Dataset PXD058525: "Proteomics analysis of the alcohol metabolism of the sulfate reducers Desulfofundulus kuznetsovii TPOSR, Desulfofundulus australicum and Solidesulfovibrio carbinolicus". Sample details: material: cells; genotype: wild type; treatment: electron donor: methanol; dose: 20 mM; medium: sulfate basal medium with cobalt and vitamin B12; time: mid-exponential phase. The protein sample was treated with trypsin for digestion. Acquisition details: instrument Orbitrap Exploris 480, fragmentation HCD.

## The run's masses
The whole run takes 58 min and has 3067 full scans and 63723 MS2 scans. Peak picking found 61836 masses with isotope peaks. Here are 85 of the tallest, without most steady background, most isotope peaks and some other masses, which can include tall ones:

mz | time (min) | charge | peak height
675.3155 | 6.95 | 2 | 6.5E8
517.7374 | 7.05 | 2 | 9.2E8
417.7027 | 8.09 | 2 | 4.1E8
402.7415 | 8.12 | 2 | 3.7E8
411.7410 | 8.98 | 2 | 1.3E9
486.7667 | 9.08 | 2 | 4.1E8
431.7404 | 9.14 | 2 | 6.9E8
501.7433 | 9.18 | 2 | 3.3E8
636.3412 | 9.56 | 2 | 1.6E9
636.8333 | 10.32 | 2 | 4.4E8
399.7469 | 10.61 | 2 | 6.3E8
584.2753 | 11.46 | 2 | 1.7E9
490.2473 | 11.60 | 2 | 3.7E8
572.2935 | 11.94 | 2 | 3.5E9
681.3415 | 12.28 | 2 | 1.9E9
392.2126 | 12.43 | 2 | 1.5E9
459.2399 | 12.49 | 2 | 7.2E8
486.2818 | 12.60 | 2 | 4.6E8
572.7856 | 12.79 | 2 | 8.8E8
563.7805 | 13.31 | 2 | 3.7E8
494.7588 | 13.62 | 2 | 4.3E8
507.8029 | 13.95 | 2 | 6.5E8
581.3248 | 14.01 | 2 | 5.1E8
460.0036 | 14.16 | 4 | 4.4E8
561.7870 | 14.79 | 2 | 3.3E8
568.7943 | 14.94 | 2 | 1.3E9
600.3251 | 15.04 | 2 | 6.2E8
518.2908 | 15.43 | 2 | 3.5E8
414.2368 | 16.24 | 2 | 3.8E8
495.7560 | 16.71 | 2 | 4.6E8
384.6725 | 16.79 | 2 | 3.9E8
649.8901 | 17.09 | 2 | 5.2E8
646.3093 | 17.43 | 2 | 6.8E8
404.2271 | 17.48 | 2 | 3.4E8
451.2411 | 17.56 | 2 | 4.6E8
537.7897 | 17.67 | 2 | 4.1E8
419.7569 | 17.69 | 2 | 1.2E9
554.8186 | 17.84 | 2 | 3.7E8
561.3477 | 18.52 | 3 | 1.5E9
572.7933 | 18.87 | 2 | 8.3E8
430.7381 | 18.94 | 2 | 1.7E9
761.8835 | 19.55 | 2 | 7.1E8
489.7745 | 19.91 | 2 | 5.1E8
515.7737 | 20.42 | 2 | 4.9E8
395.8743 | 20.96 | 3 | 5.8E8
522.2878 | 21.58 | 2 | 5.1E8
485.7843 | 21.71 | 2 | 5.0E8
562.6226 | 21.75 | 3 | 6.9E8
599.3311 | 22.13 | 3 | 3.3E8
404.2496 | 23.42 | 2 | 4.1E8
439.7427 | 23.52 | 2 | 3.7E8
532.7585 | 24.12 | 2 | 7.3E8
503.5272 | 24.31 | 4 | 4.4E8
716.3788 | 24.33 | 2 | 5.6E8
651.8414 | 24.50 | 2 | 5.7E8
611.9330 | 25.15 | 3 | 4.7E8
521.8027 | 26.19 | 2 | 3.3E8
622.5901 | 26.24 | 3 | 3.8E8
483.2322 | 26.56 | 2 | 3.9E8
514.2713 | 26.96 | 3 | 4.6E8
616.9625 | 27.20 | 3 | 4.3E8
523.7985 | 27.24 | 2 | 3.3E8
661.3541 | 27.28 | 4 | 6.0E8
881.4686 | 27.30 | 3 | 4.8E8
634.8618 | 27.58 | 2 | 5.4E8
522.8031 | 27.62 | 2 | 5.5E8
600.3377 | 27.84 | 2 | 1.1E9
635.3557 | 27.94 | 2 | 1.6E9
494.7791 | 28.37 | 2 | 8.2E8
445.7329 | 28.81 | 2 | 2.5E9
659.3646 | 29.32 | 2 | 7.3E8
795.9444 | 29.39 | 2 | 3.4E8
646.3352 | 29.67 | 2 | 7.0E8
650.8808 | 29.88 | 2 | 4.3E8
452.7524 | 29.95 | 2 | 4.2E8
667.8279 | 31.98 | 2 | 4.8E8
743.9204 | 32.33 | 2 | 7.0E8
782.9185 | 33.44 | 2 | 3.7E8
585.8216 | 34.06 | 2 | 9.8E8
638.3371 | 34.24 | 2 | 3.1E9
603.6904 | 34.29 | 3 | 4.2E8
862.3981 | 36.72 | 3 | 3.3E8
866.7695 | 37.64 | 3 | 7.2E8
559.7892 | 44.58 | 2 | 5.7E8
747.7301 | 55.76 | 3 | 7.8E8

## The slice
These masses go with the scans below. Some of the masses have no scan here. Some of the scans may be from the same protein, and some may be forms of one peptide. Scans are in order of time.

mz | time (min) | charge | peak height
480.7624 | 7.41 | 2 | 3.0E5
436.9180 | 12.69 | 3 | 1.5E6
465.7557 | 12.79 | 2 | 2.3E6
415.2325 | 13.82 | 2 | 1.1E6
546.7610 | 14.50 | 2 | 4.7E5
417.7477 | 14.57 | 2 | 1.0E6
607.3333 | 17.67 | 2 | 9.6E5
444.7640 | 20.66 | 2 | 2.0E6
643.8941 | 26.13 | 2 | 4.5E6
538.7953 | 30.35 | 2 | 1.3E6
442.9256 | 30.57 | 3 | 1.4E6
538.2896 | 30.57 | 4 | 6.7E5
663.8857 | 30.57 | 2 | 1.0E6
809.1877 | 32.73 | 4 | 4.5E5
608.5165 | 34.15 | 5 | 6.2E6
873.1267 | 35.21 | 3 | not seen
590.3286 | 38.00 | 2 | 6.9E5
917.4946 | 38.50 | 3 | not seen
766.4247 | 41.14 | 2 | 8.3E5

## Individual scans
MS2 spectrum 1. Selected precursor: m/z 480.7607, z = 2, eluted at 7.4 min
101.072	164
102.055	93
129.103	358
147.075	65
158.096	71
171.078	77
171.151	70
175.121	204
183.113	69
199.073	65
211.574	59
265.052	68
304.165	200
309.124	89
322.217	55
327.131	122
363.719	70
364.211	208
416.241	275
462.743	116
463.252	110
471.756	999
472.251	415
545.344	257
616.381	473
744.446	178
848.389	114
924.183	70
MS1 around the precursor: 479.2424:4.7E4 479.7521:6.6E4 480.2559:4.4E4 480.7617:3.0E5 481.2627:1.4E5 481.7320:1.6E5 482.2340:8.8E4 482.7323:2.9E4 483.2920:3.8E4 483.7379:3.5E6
Call: ESQAKLER
Posterior probability: 98%
Protein: Efflux RND transporter periplasmic adaptor subunit (C3Y92_04845, A0A4P6HIG8, Solidesulfovibrio carbinolicus)
Ions assigned: 101.072 = immonium Q | 102.055 = a1 | 158.096 = y1-NH3 | 175.121 = y1 | 199.073 = b2-H2O | 304.165 = y2 | 327.131 = b3-H2O | 363.719 = y6-H2O++ | 364.211 = y6-NH3++ | 416.241 = y7++ | 471.756 = p-H2O++ | 472.251 = p-NH3++ | 545.344 = y4 | 616.381 = y5 | 744.446 = y6

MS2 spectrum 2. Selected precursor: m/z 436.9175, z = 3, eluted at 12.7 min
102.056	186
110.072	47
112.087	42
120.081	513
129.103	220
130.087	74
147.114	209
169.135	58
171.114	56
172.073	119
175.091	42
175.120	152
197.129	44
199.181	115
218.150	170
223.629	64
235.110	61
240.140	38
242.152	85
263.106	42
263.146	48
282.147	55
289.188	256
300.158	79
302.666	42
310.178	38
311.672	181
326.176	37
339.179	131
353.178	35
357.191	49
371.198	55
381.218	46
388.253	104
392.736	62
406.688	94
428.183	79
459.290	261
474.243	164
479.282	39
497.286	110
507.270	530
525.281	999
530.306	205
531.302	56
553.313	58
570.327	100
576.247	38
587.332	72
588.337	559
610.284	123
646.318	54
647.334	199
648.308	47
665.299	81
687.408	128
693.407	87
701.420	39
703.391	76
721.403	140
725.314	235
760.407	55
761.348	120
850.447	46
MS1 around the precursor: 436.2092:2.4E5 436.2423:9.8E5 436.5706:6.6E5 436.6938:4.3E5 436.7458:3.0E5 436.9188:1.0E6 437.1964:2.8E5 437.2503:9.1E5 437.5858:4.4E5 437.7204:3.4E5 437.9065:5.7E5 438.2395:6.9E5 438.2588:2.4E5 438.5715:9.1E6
Call: EARPAPVEAVAAK
Posterior probability: 99%
Protein: Efflux RND transporter periplasmic adaptor subunit (C3Y92_04845, A0A4P6HIG8, Solidesulfovibrio carbinolicus)
Ions assigned: 102.056 = a1 | 112.087 = immonium R-NH3 | 129.103 = y1-H2O | 130.087 = y1-NH3 | 147.114 = y1 | 169.135 = int PV-CO | 171.114 = int AV | 197.129 = int PV | 218.150 = y2 | 242.152 = int AVA | 263.146 = b5++ | 282.147 = int VEA-H2O | 289.188 = y3 | 300.158 = int VEA | 302.666 = b6-H2O++ | 311.672 = b6++ | 339.179 = b3-H2O | 357.191 = b3 | 371.198 = int EAVA | 388.253 = y4 | 392.736 = y8++ | 459.290 = y5 | 497.286 = a5 | 507.270 = b5-H2O | 525.281 = b5 | 570.327 = y6-H2O | 588.337 = y6 | 687.408 = y7 | 693.407 = a7 | 703.391 = b7-H2O | 721.403 = b7 | 850.447 = b8

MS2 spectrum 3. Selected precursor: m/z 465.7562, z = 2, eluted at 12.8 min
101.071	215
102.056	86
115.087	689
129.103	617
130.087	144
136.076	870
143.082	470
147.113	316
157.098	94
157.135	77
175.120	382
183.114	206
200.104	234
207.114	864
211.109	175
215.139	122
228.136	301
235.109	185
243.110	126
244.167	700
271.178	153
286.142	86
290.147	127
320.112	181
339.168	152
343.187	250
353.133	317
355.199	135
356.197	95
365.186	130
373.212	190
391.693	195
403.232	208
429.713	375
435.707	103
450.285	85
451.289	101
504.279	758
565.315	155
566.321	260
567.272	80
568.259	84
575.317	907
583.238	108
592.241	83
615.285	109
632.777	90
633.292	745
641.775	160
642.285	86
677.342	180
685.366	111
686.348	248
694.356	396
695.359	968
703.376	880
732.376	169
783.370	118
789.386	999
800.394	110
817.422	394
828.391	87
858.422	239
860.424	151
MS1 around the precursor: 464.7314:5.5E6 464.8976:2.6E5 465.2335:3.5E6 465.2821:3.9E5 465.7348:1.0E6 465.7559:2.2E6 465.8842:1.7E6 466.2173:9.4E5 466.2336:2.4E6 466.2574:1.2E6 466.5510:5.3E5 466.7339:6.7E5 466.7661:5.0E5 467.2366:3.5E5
Call: LNQATLDR
Posterior probability: 99%
Protein: Efflux RND transporter periplasmic adaptor subunit (C3Y92_04845, A0A4P6HIG8, Solidesulfovibrio carbinolicus)
Ions assigned: 101.071 = immonium Q | 175.120 = y1 | 211.109 = b2-NH3 | 228.136 = b2 | 290.147 = y2 | 339.168 = b3-NH3 | 343.187 = y6-H2O++ | 356.197 = b3 | 403.232 = y3 | 504.279 = y4 | 575.317 = y5 | 685.366 = y6-H2O | 686.348 = y6-NH3 | 703.376 = y6 | 800.394 = y7-NH3 | 817.422 = y7
Likely also present: AAGVEMEPK/2 at m/z 466.23, with 143.082 = b2 | 147.113 = y1 | 200.104 = b3 | 244.167 = y2 | 373.212 = y3 | 633.292 = y5 | 789.386 = y7 | 860.424 = y8

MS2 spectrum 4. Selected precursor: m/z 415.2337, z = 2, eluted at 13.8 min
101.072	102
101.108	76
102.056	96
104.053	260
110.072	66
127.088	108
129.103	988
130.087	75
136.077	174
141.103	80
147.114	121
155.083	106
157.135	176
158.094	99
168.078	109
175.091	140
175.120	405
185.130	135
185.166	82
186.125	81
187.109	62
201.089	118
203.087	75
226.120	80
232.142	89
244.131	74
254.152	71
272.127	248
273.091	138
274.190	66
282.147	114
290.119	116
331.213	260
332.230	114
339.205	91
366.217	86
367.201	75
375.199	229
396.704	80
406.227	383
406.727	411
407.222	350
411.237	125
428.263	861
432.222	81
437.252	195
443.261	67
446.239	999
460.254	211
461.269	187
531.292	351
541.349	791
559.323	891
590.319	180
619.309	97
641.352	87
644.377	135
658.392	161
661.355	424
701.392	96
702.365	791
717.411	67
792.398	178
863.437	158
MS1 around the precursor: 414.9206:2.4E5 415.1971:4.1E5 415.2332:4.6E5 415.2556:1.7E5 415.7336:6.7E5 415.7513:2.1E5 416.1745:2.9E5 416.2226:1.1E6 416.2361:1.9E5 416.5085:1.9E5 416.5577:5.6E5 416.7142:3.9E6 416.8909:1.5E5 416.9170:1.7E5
Call: QGLAEVGR
Posterior probability: 99%
Protein: Uncharacterized protein (C3Y92_01335, A0A4V0YQD8, Solidesulfovibrio carbinolicus)
Ions assigned: 101.072 = a1 | 102.056 = immonium E | 158.094 = a2 | 168.078 = b2-H2O | 175.120 = y1 | 232.142 = y2 | 282.147 = b3-NH3 | 331.213 = y3 | 406.227 = p-H2O++ | 460.254 = y4 | 531.292 = y5 | 644.377 = y6 | 701.392 = y7
Likely also present: QAALAMAEEGKK/3 at m/z 416.22, with 147.114 = y1 | 332.230 = y3 | 590.319 = y5 | 661.355 = y6 | 792.398 = y7 | 863.437 = y8

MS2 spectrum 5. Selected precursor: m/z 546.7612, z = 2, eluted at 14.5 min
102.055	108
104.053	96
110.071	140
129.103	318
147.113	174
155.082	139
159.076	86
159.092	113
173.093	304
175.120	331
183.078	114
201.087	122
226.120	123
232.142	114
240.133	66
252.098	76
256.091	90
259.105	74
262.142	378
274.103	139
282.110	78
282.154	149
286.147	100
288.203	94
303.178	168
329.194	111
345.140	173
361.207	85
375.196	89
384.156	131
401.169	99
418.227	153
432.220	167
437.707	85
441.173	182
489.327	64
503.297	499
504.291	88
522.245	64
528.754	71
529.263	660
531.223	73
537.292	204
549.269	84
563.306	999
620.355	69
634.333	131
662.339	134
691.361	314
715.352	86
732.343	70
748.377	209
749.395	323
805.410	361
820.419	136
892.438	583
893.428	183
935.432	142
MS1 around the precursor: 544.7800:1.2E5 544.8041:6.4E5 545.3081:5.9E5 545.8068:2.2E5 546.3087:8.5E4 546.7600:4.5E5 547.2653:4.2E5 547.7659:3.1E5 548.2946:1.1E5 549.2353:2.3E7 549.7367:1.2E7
Call: EASGGGMGTLGR
Posterior probability: 99%
Protein: Uncharacterized protein (C3Y92_01335, A0A4V0YQD8, Solidesulfovibrio carbinolicus)
Ions assigned: 102.055 = a1 | 104.053 = immonium M | 173.093 = a2 | 175.120 = y1 | 183.078 = b2-H2O | 201.087 = b2 | 232.142 = y2 | 259.105 = int SGGG | 345.140 = b4 | 384.156 = b5-H2O | 437.707 = y10-H2O++ | 441.173 = b6-H2O | 503.297 = y5 | 634.333 = y6 | 691.361 = y7 | 748.377 = y8 | 805.410 = y9 | 892.438 = y10
Likely also present: ASDAWPHGPR/2 at m/z 547.27, with 159.076 = b2 | 274.103 = b3 | 329.194 = y3 | 531.223 = b5 | 563.306 = y5

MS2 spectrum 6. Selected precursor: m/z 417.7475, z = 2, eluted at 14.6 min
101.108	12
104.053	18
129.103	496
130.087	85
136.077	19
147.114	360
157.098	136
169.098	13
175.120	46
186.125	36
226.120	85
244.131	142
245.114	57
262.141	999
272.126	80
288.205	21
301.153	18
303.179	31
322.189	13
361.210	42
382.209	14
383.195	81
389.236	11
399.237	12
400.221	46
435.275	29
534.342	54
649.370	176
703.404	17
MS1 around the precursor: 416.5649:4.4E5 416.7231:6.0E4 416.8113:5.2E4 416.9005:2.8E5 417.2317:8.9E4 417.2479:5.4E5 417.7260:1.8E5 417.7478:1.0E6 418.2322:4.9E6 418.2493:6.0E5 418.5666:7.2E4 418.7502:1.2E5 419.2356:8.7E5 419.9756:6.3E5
Call: GKDVIFR
Posterior probability: 45%
Runners-up: KGDVLFR 40%
The evidence is split between these peptides.
Ions assigned under the best match: 101.108 = immonium K | 169.098 = b2-NH3 | 175.120 = y1 | 186.125 = b2 | 301.153 = b3 | 322.189 = y2 | 382.209 = b4-H2O | 383.195 = b4-NH3 | 389.236 = y6++ | 400.221 = b4 | 435.275 = y3 | 534.342 = y4 | 649.370 = y5

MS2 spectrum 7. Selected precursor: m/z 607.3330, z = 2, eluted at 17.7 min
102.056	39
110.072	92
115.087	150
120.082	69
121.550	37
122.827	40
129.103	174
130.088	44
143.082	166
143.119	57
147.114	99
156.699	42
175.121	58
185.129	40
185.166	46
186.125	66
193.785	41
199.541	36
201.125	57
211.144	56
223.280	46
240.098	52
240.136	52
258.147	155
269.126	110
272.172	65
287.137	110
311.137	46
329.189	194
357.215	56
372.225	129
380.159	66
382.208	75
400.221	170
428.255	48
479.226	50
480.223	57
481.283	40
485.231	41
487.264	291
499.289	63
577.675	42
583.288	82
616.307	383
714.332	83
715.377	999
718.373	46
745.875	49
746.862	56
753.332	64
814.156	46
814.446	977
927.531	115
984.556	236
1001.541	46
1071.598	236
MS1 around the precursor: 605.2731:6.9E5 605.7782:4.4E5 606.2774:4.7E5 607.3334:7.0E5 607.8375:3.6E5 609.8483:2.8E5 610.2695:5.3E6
Call: AASGLVVEGTGPR
Posterior probability: 99%
Protein: Uncharacterized protein (C3Y92_01335, A0A4V0YQD8, Solidesulfovibrio carbinolicus)
Ions assigned: 102.056 = immonium E | 115.087 = a2 | 143.082 = b2 | 175.121 = y1 | 240.136 = int SGL-H2O | 258.147 = int SGL | 269.126 = b4-H2O | 272.172 = y2 | 287.137 = b4 | 357.215 = int SGLV | 372.225 = a5 | 382.208 = b5-H2O | 400.221 = b5 | 481.283 = b6-H2O | 487.264 = y5 | 499.289 = b6 | 616.307 = y6 | 715.377 = y7 | 814.446 = y8 | 927.531 = y9 | 984.556 = y10

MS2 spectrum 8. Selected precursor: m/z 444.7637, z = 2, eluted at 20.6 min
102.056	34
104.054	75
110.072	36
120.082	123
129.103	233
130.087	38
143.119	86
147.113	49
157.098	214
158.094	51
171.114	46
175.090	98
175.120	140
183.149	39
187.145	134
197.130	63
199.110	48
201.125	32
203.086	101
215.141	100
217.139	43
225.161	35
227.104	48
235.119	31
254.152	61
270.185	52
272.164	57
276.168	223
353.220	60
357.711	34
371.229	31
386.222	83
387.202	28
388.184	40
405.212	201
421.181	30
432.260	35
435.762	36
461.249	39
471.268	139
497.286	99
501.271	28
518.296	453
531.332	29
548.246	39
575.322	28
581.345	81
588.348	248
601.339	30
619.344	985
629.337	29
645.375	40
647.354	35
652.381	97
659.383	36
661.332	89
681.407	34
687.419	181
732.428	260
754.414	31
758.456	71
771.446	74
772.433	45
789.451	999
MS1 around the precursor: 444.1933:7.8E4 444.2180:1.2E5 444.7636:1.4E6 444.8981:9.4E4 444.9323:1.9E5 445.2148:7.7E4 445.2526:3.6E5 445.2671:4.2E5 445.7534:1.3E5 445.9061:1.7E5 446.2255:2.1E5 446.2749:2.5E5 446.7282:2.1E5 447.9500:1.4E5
Call: VGLTIETR
Posterior probability: 99%
Protein: Efflux RND transporter periplasmic adaptor subunit (C3Y92_04845, A0A4P6HIG8, Solidesulfovibrio carbinolicus)
Ions assigned: 102.056 = immonium E | 129.103 = a2 | 143.119 = int GL-CO | 157.098 = b2 | 158.094 = y1-NH3 | 171.114 = int GL | 175.120 = y1 | 187.145 = int LT-CO | 197.130 = int LT-H2O | 215.141 = int LT | 254.152 = int GLT-H2O | 270.185 = b3 | 272.164 = int GLT | 276.168 = y2 | 353.220 = b4-H2O | 357.711 = y6-H2O++ | 371.229 = b4 | 386.222 = y7-H2O++ | 387.202 = y3-H2O | 388.184 = y3-NH3 | 405.212 = y3 | 435.762 = p-H2O++ | 501.271 = y4-NH3 | 518.296 = y4 | 601.339 = y5-H2O | 619.344 = y5 | 732.428 = y6 | 771.446 = y7-H2O | 789.451 = y7

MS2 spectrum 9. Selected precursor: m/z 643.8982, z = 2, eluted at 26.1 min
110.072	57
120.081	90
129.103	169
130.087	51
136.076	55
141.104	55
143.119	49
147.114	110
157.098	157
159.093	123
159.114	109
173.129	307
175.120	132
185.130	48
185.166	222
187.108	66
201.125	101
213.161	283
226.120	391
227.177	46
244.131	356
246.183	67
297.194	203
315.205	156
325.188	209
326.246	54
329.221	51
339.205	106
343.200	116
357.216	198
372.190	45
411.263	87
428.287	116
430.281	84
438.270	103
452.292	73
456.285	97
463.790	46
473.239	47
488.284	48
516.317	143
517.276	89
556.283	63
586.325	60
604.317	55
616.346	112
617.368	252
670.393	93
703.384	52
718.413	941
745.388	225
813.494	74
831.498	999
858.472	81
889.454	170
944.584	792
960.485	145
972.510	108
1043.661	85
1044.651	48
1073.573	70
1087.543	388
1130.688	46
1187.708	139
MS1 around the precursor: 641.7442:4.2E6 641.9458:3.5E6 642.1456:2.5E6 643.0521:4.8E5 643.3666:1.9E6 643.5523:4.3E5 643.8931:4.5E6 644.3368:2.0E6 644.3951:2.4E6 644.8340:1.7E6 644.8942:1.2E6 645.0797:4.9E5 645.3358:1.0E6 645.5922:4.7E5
Call: VGSVLLTTGNVVK
Posterior probability: 90%
Protein: Efflux RND transporter periplasmic adaptor subunit (C3Y92_04845, A0A4P6HIG8, Solidesulfovibrio carbinolicus)
Ions assigned: 129.103 = a2 | 130.087 = y1-NH3 | 147.114 = y1 | 157.098 = b2 | 159.114 = int SV-CO | 187.108 = int SV | 226.120 = b3-H2O | 227.177 = int LL | 244.131 = b3 | 246.183 = y2 | 315.205 = a4 | 325.188 = b4-H2O | 343.200 = b4 | 357.216 = int GSVL | 372.190 = int TGNV | 428.287 = a5 | 438.270 = b5-H2O | 456.285 = b5 | 463.790 = y9-H2O++ | 516.317 = y5 | 617.368 = y6 | 718.413 = y7 | 813.494 = y8-H2O | 831.498 = y8 | 944.584 = y9 | 1043.661 = y10 | 1130.688 = y11 | 1187.708 = y12
Likely also present: LVIAGEVSPMAAK/2 at m/z 643.37, with 213.161 = b2 | 326.246 = b3 | 604.317 = y6 | 703.384 = y7 | 889.454 = y9 | 960.485 = y10 | 1073.573 = y11

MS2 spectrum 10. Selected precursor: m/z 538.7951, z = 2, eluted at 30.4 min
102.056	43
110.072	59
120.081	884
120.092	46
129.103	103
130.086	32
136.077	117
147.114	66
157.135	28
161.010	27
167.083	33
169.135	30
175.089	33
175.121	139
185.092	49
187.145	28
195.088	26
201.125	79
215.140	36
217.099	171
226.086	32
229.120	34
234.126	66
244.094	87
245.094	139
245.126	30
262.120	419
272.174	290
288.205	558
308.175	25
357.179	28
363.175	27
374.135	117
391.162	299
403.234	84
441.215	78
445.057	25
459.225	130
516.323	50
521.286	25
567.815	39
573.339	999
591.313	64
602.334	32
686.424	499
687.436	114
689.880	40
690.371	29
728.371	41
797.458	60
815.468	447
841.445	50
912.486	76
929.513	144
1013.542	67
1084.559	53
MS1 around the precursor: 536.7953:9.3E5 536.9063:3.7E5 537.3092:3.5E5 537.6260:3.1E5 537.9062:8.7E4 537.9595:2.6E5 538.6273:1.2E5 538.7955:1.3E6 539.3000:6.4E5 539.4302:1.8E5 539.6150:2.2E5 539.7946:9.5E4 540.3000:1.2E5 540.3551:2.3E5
Call: FNEIGLDLR
Posterior probability: 99%
Protein: Uncharacterized protein (C3Y92_01335, A0A4V0YQD8, Solidesulfovibrio carbinolicus)
Ions assigned: 102.056 = immonium E | 120.081 = immonium F | 175.121 = y1 | 201.125 = int LD-CO | 229.120 = int LD | 234.126 = a2 | 244.094 = int NE | 245.094 = b2-NH3 | 262.120 = b2 | 288.205 = y2 | 357.179 = int NEI | 374.135 = b3-NH3 | 391.162 = b3 | 403.234 = y3 | 516.323 = y4 | 573.339 = y5 | 686.424 = y6 | 797.458 = y7-H2O | 815.468 = y7 | 912.486 = y8-NH3 | 929.513 = y8

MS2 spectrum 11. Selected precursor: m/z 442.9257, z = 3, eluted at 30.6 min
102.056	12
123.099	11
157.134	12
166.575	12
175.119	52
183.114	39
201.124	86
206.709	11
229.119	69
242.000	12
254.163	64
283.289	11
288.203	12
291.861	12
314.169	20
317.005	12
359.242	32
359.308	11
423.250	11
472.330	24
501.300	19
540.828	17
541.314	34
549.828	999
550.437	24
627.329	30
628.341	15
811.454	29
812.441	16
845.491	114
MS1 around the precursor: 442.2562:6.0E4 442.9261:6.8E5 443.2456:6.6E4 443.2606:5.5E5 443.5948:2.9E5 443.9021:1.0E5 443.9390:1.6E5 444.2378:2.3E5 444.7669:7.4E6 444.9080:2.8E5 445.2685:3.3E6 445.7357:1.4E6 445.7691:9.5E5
Call: IDPRPFELAIR
Posterior probability: 99%
Protein: Efflux RND transporter periplasmic adaptor subunit (C3Y92_04845, A0A4P6HIG8, Solidesulfovibrio carbinolicus)
Ions assigned: 102.056 = immonium E | 175.119 = y1 | 201.124 = a2 | 229.119 = b2 | 254.163 = int PR | 288.203 = y2 | 359.242 = y3 | 423.250 = y7++ | 472.330 = y4 | 501.300 = y8++ | 540.828 = y9-H2O++ | 541.314 = y9-NH3++ | 549.828 = y9++ | 627.329 = int PRPFE | 845.491 = y7

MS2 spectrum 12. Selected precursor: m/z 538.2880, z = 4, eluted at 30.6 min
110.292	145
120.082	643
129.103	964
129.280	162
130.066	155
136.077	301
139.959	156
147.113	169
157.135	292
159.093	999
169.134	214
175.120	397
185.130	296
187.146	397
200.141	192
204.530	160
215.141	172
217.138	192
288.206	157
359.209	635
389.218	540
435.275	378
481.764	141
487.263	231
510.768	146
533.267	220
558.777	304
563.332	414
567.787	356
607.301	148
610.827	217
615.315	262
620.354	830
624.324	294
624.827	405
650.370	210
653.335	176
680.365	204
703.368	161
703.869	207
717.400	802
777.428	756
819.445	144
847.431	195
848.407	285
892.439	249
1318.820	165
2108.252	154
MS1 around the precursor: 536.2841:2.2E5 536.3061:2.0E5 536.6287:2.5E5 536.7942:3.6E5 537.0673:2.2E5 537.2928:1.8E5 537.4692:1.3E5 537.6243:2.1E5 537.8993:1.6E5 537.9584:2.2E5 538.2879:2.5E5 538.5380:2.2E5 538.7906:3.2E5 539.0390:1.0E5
Call: LKAEAPNADHSLWPGQFLR
Posterior probability: 90%
Protein: Efflux RND transporter periplasmic adaptor subunit (C3Y92_04845, A0A4P6HIG8, Solidesulfovibrio carbinolicus)
Ions assigned: 120.082 = immonium F | 159.093 = immonium W | 175.120 = y1 | 200.141 = int KA | 288.206 = y2 | 359.209 = y6++ | 389.218 = b8-H2O++ | 435.275 = y3 | 558.777 = b11-H2O++ | 563.332 = y4 | 567.787 = b11++ | 615.315 = b12-H2O++ | 620.354 = y5 | 624.324 = b12++ | 624.827 = b12++ 13C | 717.400 = y6 | 777.428 = b8-H2O | 892.439 = b9-H2O

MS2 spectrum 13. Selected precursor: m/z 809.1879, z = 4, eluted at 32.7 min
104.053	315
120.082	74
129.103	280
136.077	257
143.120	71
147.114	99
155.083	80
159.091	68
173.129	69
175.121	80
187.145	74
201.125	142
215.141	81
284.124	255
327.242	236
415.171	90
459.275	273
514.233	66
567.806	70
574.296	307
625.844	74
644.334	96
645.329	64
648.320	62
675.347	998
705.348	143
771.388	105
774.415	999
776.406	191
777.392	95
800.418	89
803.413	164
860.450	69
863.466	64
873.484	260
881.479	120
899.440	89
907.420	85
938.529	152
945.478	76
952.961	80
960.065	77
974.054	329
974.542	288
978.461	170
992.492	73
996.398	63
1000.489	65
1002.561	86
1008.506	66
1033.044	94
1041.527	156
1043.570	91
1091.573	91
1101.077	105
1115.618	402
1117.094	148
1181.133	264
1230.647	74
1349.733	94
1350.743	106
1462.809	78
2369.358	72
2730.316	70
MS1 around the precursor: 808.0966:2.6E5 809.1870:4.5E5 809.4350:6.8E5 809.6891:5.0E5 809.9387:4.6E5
Call: KVVPGPIVDDETVIDKGLAPGEMVVTDGQVR
Posterior probability: 90%
Protein: Efflux RND transporter periplasmic adaptor subunit (C3Y92_04845, A0A4P6HIG8, Solidesulfovibrio carbinolicus)
Ions assigned: 104.053 = immonium M | 155.083 = int PG | 173.129 = int TV-CO | 175.121 = y1 | 201.125 = int TV | 284.124 = int PGE | 327.242 = b3 | 415.171 = int PGEM | 459.275 = y4 | 514.233 = int PGEMV | 574.296 = y5 | 625.844 = b12++ | 644.334 = y12++ | 675.347 = y6 | 774.415 = y7 | 873.484 = y8 | 938.529 = b18++ | 974.054 = b19++ | 1002.561 = b10-H2O | 1115.618 = b22++ | 1181.133 = b23++ | 1230.647 = b24++ | 1349.733 = b13 | 1350.743 = b13 13C | 1462.809 = b14

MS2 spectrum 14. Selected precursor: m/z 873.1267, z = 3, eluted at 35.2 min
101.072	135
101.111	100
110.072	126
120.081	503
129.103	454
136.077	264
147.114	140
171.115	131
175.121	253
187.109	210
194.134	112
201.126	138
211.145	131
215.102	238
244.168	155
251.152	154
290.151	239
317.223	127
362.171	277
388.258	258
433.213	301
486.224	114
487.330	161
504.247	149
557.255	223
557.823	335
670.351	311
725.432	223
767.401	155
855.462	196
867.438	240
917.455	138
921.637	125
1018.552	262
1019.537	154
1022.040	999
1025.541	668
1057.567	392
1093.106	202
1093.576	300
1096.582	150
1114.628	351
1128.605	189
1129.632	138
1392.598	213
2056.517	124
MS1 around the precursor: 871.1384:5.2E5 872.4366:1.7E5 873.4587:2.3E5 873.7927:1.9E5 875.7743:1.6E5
Call: DVFAAAPLVSLGGADHAPGPVSEAAAAR
Posterior probability: 90%
Protein: Uncharacterized protein (C3Y92_01335, A0A4V0YQD8, Solidesulfovibrio carbinolicus)
Ions assigned: 110.072 = immonium H | 120.081 = immonium F | 171.115 = int LG | 175.121 = y1 | 187.109 = a2 | 201.126 = int SL | 211.145 = int PL | 215.102 = b2 | 290.151 = int FAA | 362.171 = b3 | 433.213 = b4 | 504.247 = b5 | 767.401 = b8-H2O | 867.438 = y19++ | 1022.040 = y22++ | 1025.541 = y11 | 1057.567 = y23++ | 1096.582 = y12 | 1128.605 = y25++

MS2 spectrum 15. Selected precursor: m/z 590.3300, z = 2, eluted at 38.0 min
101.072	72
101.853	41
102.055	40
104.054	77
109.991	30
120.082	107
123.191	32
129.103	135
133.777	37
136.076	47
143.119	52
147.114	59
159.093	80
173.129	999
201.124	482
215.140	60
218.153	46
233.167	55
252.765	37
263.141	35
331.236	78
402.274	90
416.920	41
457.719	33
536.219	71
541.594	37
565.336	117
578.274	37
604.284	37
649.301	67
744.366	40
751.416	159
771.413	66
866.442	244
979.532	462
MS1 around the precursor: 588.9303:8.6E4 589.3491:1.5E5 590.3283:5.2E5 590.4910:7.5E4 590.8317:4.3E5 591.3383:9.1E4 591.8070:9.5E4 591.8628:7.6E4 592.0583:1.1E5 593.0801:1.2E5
Call: TVLDWYALAK
Posterior probability: 99%
Protein: Uncharacterized protein (C3Y92_01335, A0A4V0YQD8, Solidesulfovibrio carbinolicus)
Ions assigned: 129.103 = y1-H2O | 136.076 = immonium Y | 147.114 = y1 | 159.093 = immonium W | 173.129 = a2 | 201.124 = b2 | 218.153 = y2 | 331.236 = y3 | 402.274 = y4 | 536.219 = int DWYA | 565.336 = y5 | 751.416 = y6 | 866.442 = y7 | 979.532 = y8

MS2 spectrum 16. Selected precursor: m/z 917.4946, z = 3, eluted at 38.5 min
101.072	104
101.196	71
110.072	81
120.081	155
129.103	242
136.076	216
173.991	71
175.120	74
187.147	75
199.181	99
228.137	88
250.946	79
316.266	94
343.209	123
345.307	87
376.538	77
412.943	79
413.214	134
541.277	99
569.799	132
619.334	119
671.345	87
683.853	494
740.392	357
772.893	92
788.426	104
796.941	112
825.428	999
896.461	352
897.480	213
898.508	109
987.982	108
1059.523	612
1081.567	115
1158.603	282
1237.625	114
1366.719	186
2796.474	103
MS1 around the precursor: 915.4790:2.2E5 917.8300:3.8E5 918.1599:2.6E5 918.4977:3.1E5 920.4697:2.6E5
Call: LDIGRDPNLSGVELLVYAPGQAEPAR
Posterior probability: 90%
Protein: Uncharacterized protein (C3Y92_01335, A0A4V0YQD8, Solidesulfovibrio carbinolicus)
Ions assigned: 101.072 = immonium Q | 136.076 = immonium Y | 175.120 = y1 | 228.137 = int NL | 343.209 = y3 | 413.214 = y8++ | 541.277 = b10++ | 569.799 = b11++ | 619.334 = b12++ | 671.345 = y6 | 683.853 = b13++ | 740.392 = b14++ | 788.426 = b15-NH3++ | 796.941 = b15++ | 825.428 = y8 | 896.461 = y9 | 1059.523 = y10 | 1081.567 = b10 | 1158.603 = y11 | 1366.719 = b13

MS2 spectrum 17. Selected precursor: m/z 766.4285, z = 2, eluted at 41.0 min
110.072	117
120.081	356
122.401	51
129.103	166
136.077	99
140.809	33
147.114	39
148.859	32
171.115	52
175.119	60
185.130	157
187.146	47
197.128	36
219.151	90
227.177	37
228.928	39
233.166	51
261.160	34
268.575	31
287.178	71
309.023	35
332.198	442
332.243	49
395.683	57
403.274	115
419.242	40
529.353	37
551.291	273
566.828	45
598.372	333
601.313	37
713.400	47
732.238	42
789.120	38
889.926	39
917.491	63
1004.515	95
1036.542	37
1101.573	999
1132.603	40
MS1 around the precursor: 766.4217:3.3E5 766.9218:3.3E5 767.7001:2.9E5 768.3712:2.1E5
Call: LAFVPSGFDPAALAR
Posterior probability: 90%
Protein: Uncharacterized protein (C3Y92_01335, A0A4V0YQD8, Solidesulfovibrio carbinolicus)
Ions assigned: 120.081 = immonium F | 175.119 = y1 | 185.130 = b2 | 197.128 = int VP | 332.198 = b3 | 551.291 = y11++ | 598.372 = y6 | 713.400 = y7 | 917.491 = y9 | 1004.515 = y10 | 1101.573 = y11

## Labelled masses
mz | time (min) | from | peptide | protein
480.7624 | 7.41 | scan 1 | ESQAKLER | Efflux RND transporter periplasmic adaptor subunit (A0A4P6HIG8)
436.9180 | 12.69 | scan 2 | EARPAPVEAVAAK | Efflux RND transporter periplasmic adaptor subunit (A0A4P6HIG8)
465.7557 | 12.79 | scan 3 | LNQATLDR | Efflux RND transporter periplasmic adaptor subunit (A0A4P6HIG8)
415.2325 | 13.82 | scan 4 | QGLAEVGR | Uncharacterized protein (A0A4V0YQD8)
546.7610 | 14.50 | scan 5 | EASGGGMGTLGR | Uncharacterized protein (A0A4V0YQD8)
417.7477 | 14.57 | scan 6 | GKDVIFR (only a guess) | -
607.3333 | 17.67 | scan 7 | AASGLVVEGTGPR | Uncharacterized protein (A0A4V0YQD8)
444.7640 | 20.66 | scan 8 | VGLTIETR | Efflux RND transporter periplasmic adaptor subunit (A0A4P6HIG8)
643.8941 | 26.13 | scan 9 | VGSVLLTTGNVVK | Efflux RND transporter periplasmic adaptor subunit (A0A4P6HIG8)
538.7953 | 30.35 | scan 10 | FNEIGLDLR | Uncharacterized protein (A0A4V0YQD8)
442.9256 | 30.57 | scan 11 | IDPRPFELAIR | Efflux RND transporter periplasmic adaptor subunit (A0A4P6HIG8)
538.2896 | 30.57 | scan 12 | LKAEAPNADHSLWPGQFLR | Efflux RND transporter periplasmic adaptor subunit (A0A4P6HIG8)
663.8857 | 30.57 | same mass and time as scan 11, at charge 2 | IDPRPFELAIR | Efflux RND transporter periplasmic adaptor subunit (A0A4P6HIG8)
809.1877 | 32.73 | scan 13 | KVVPGPIVDDETVIDKGLAPGEMVVTDGQVR | Efflux RND transporter periplasmic adaptor subunit (A0A4P6HIG8)
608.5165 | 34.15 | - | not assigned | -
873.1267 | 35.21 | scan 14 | DVFAAAPLVSLGGADHAPGPVSEAAAAR | Uncharacterized protein (A0A4V0YQD8)
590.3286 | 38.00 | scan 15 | TVLDWYALAK | Uncharacterized protein (A0A4V0YQD8)
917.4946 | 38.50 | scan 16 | LDIGRDPNLSGVELLVYAPGQAEPAR | Uncharacterized protein (A0A4V0YQD8)
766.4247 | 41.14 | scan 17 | LAFVPSGFDPAALAR | Uncharacterized protein (A0A4V0YQD8)

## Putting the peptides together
- Scans 1, 2, 3, 8, 9, 11, 12 and 13: 8 peptides of Efflux RND transporter periplasmic adaptor subunit (C3Y92_04845, A0A4P6HIG8, Solidesulfovibrio carbinolicus). These scans cover residues 31-43, 93-111, 156-163, 181-193, 266-292 and 324-354 of its 399 residues.
- Scans 4, 5, 7, 10, 14, 15, 16 and 17: 8 peptides of Uncharacterized protein (C3Y92_01335, A0A4V0YQD8, Solidesulfovibrio carbinolicus). These scans cover residues 136-144, 271-280, 322-329, 336-350, 499-511, 532-557, 720-747 and 801-812 of its 988 residues.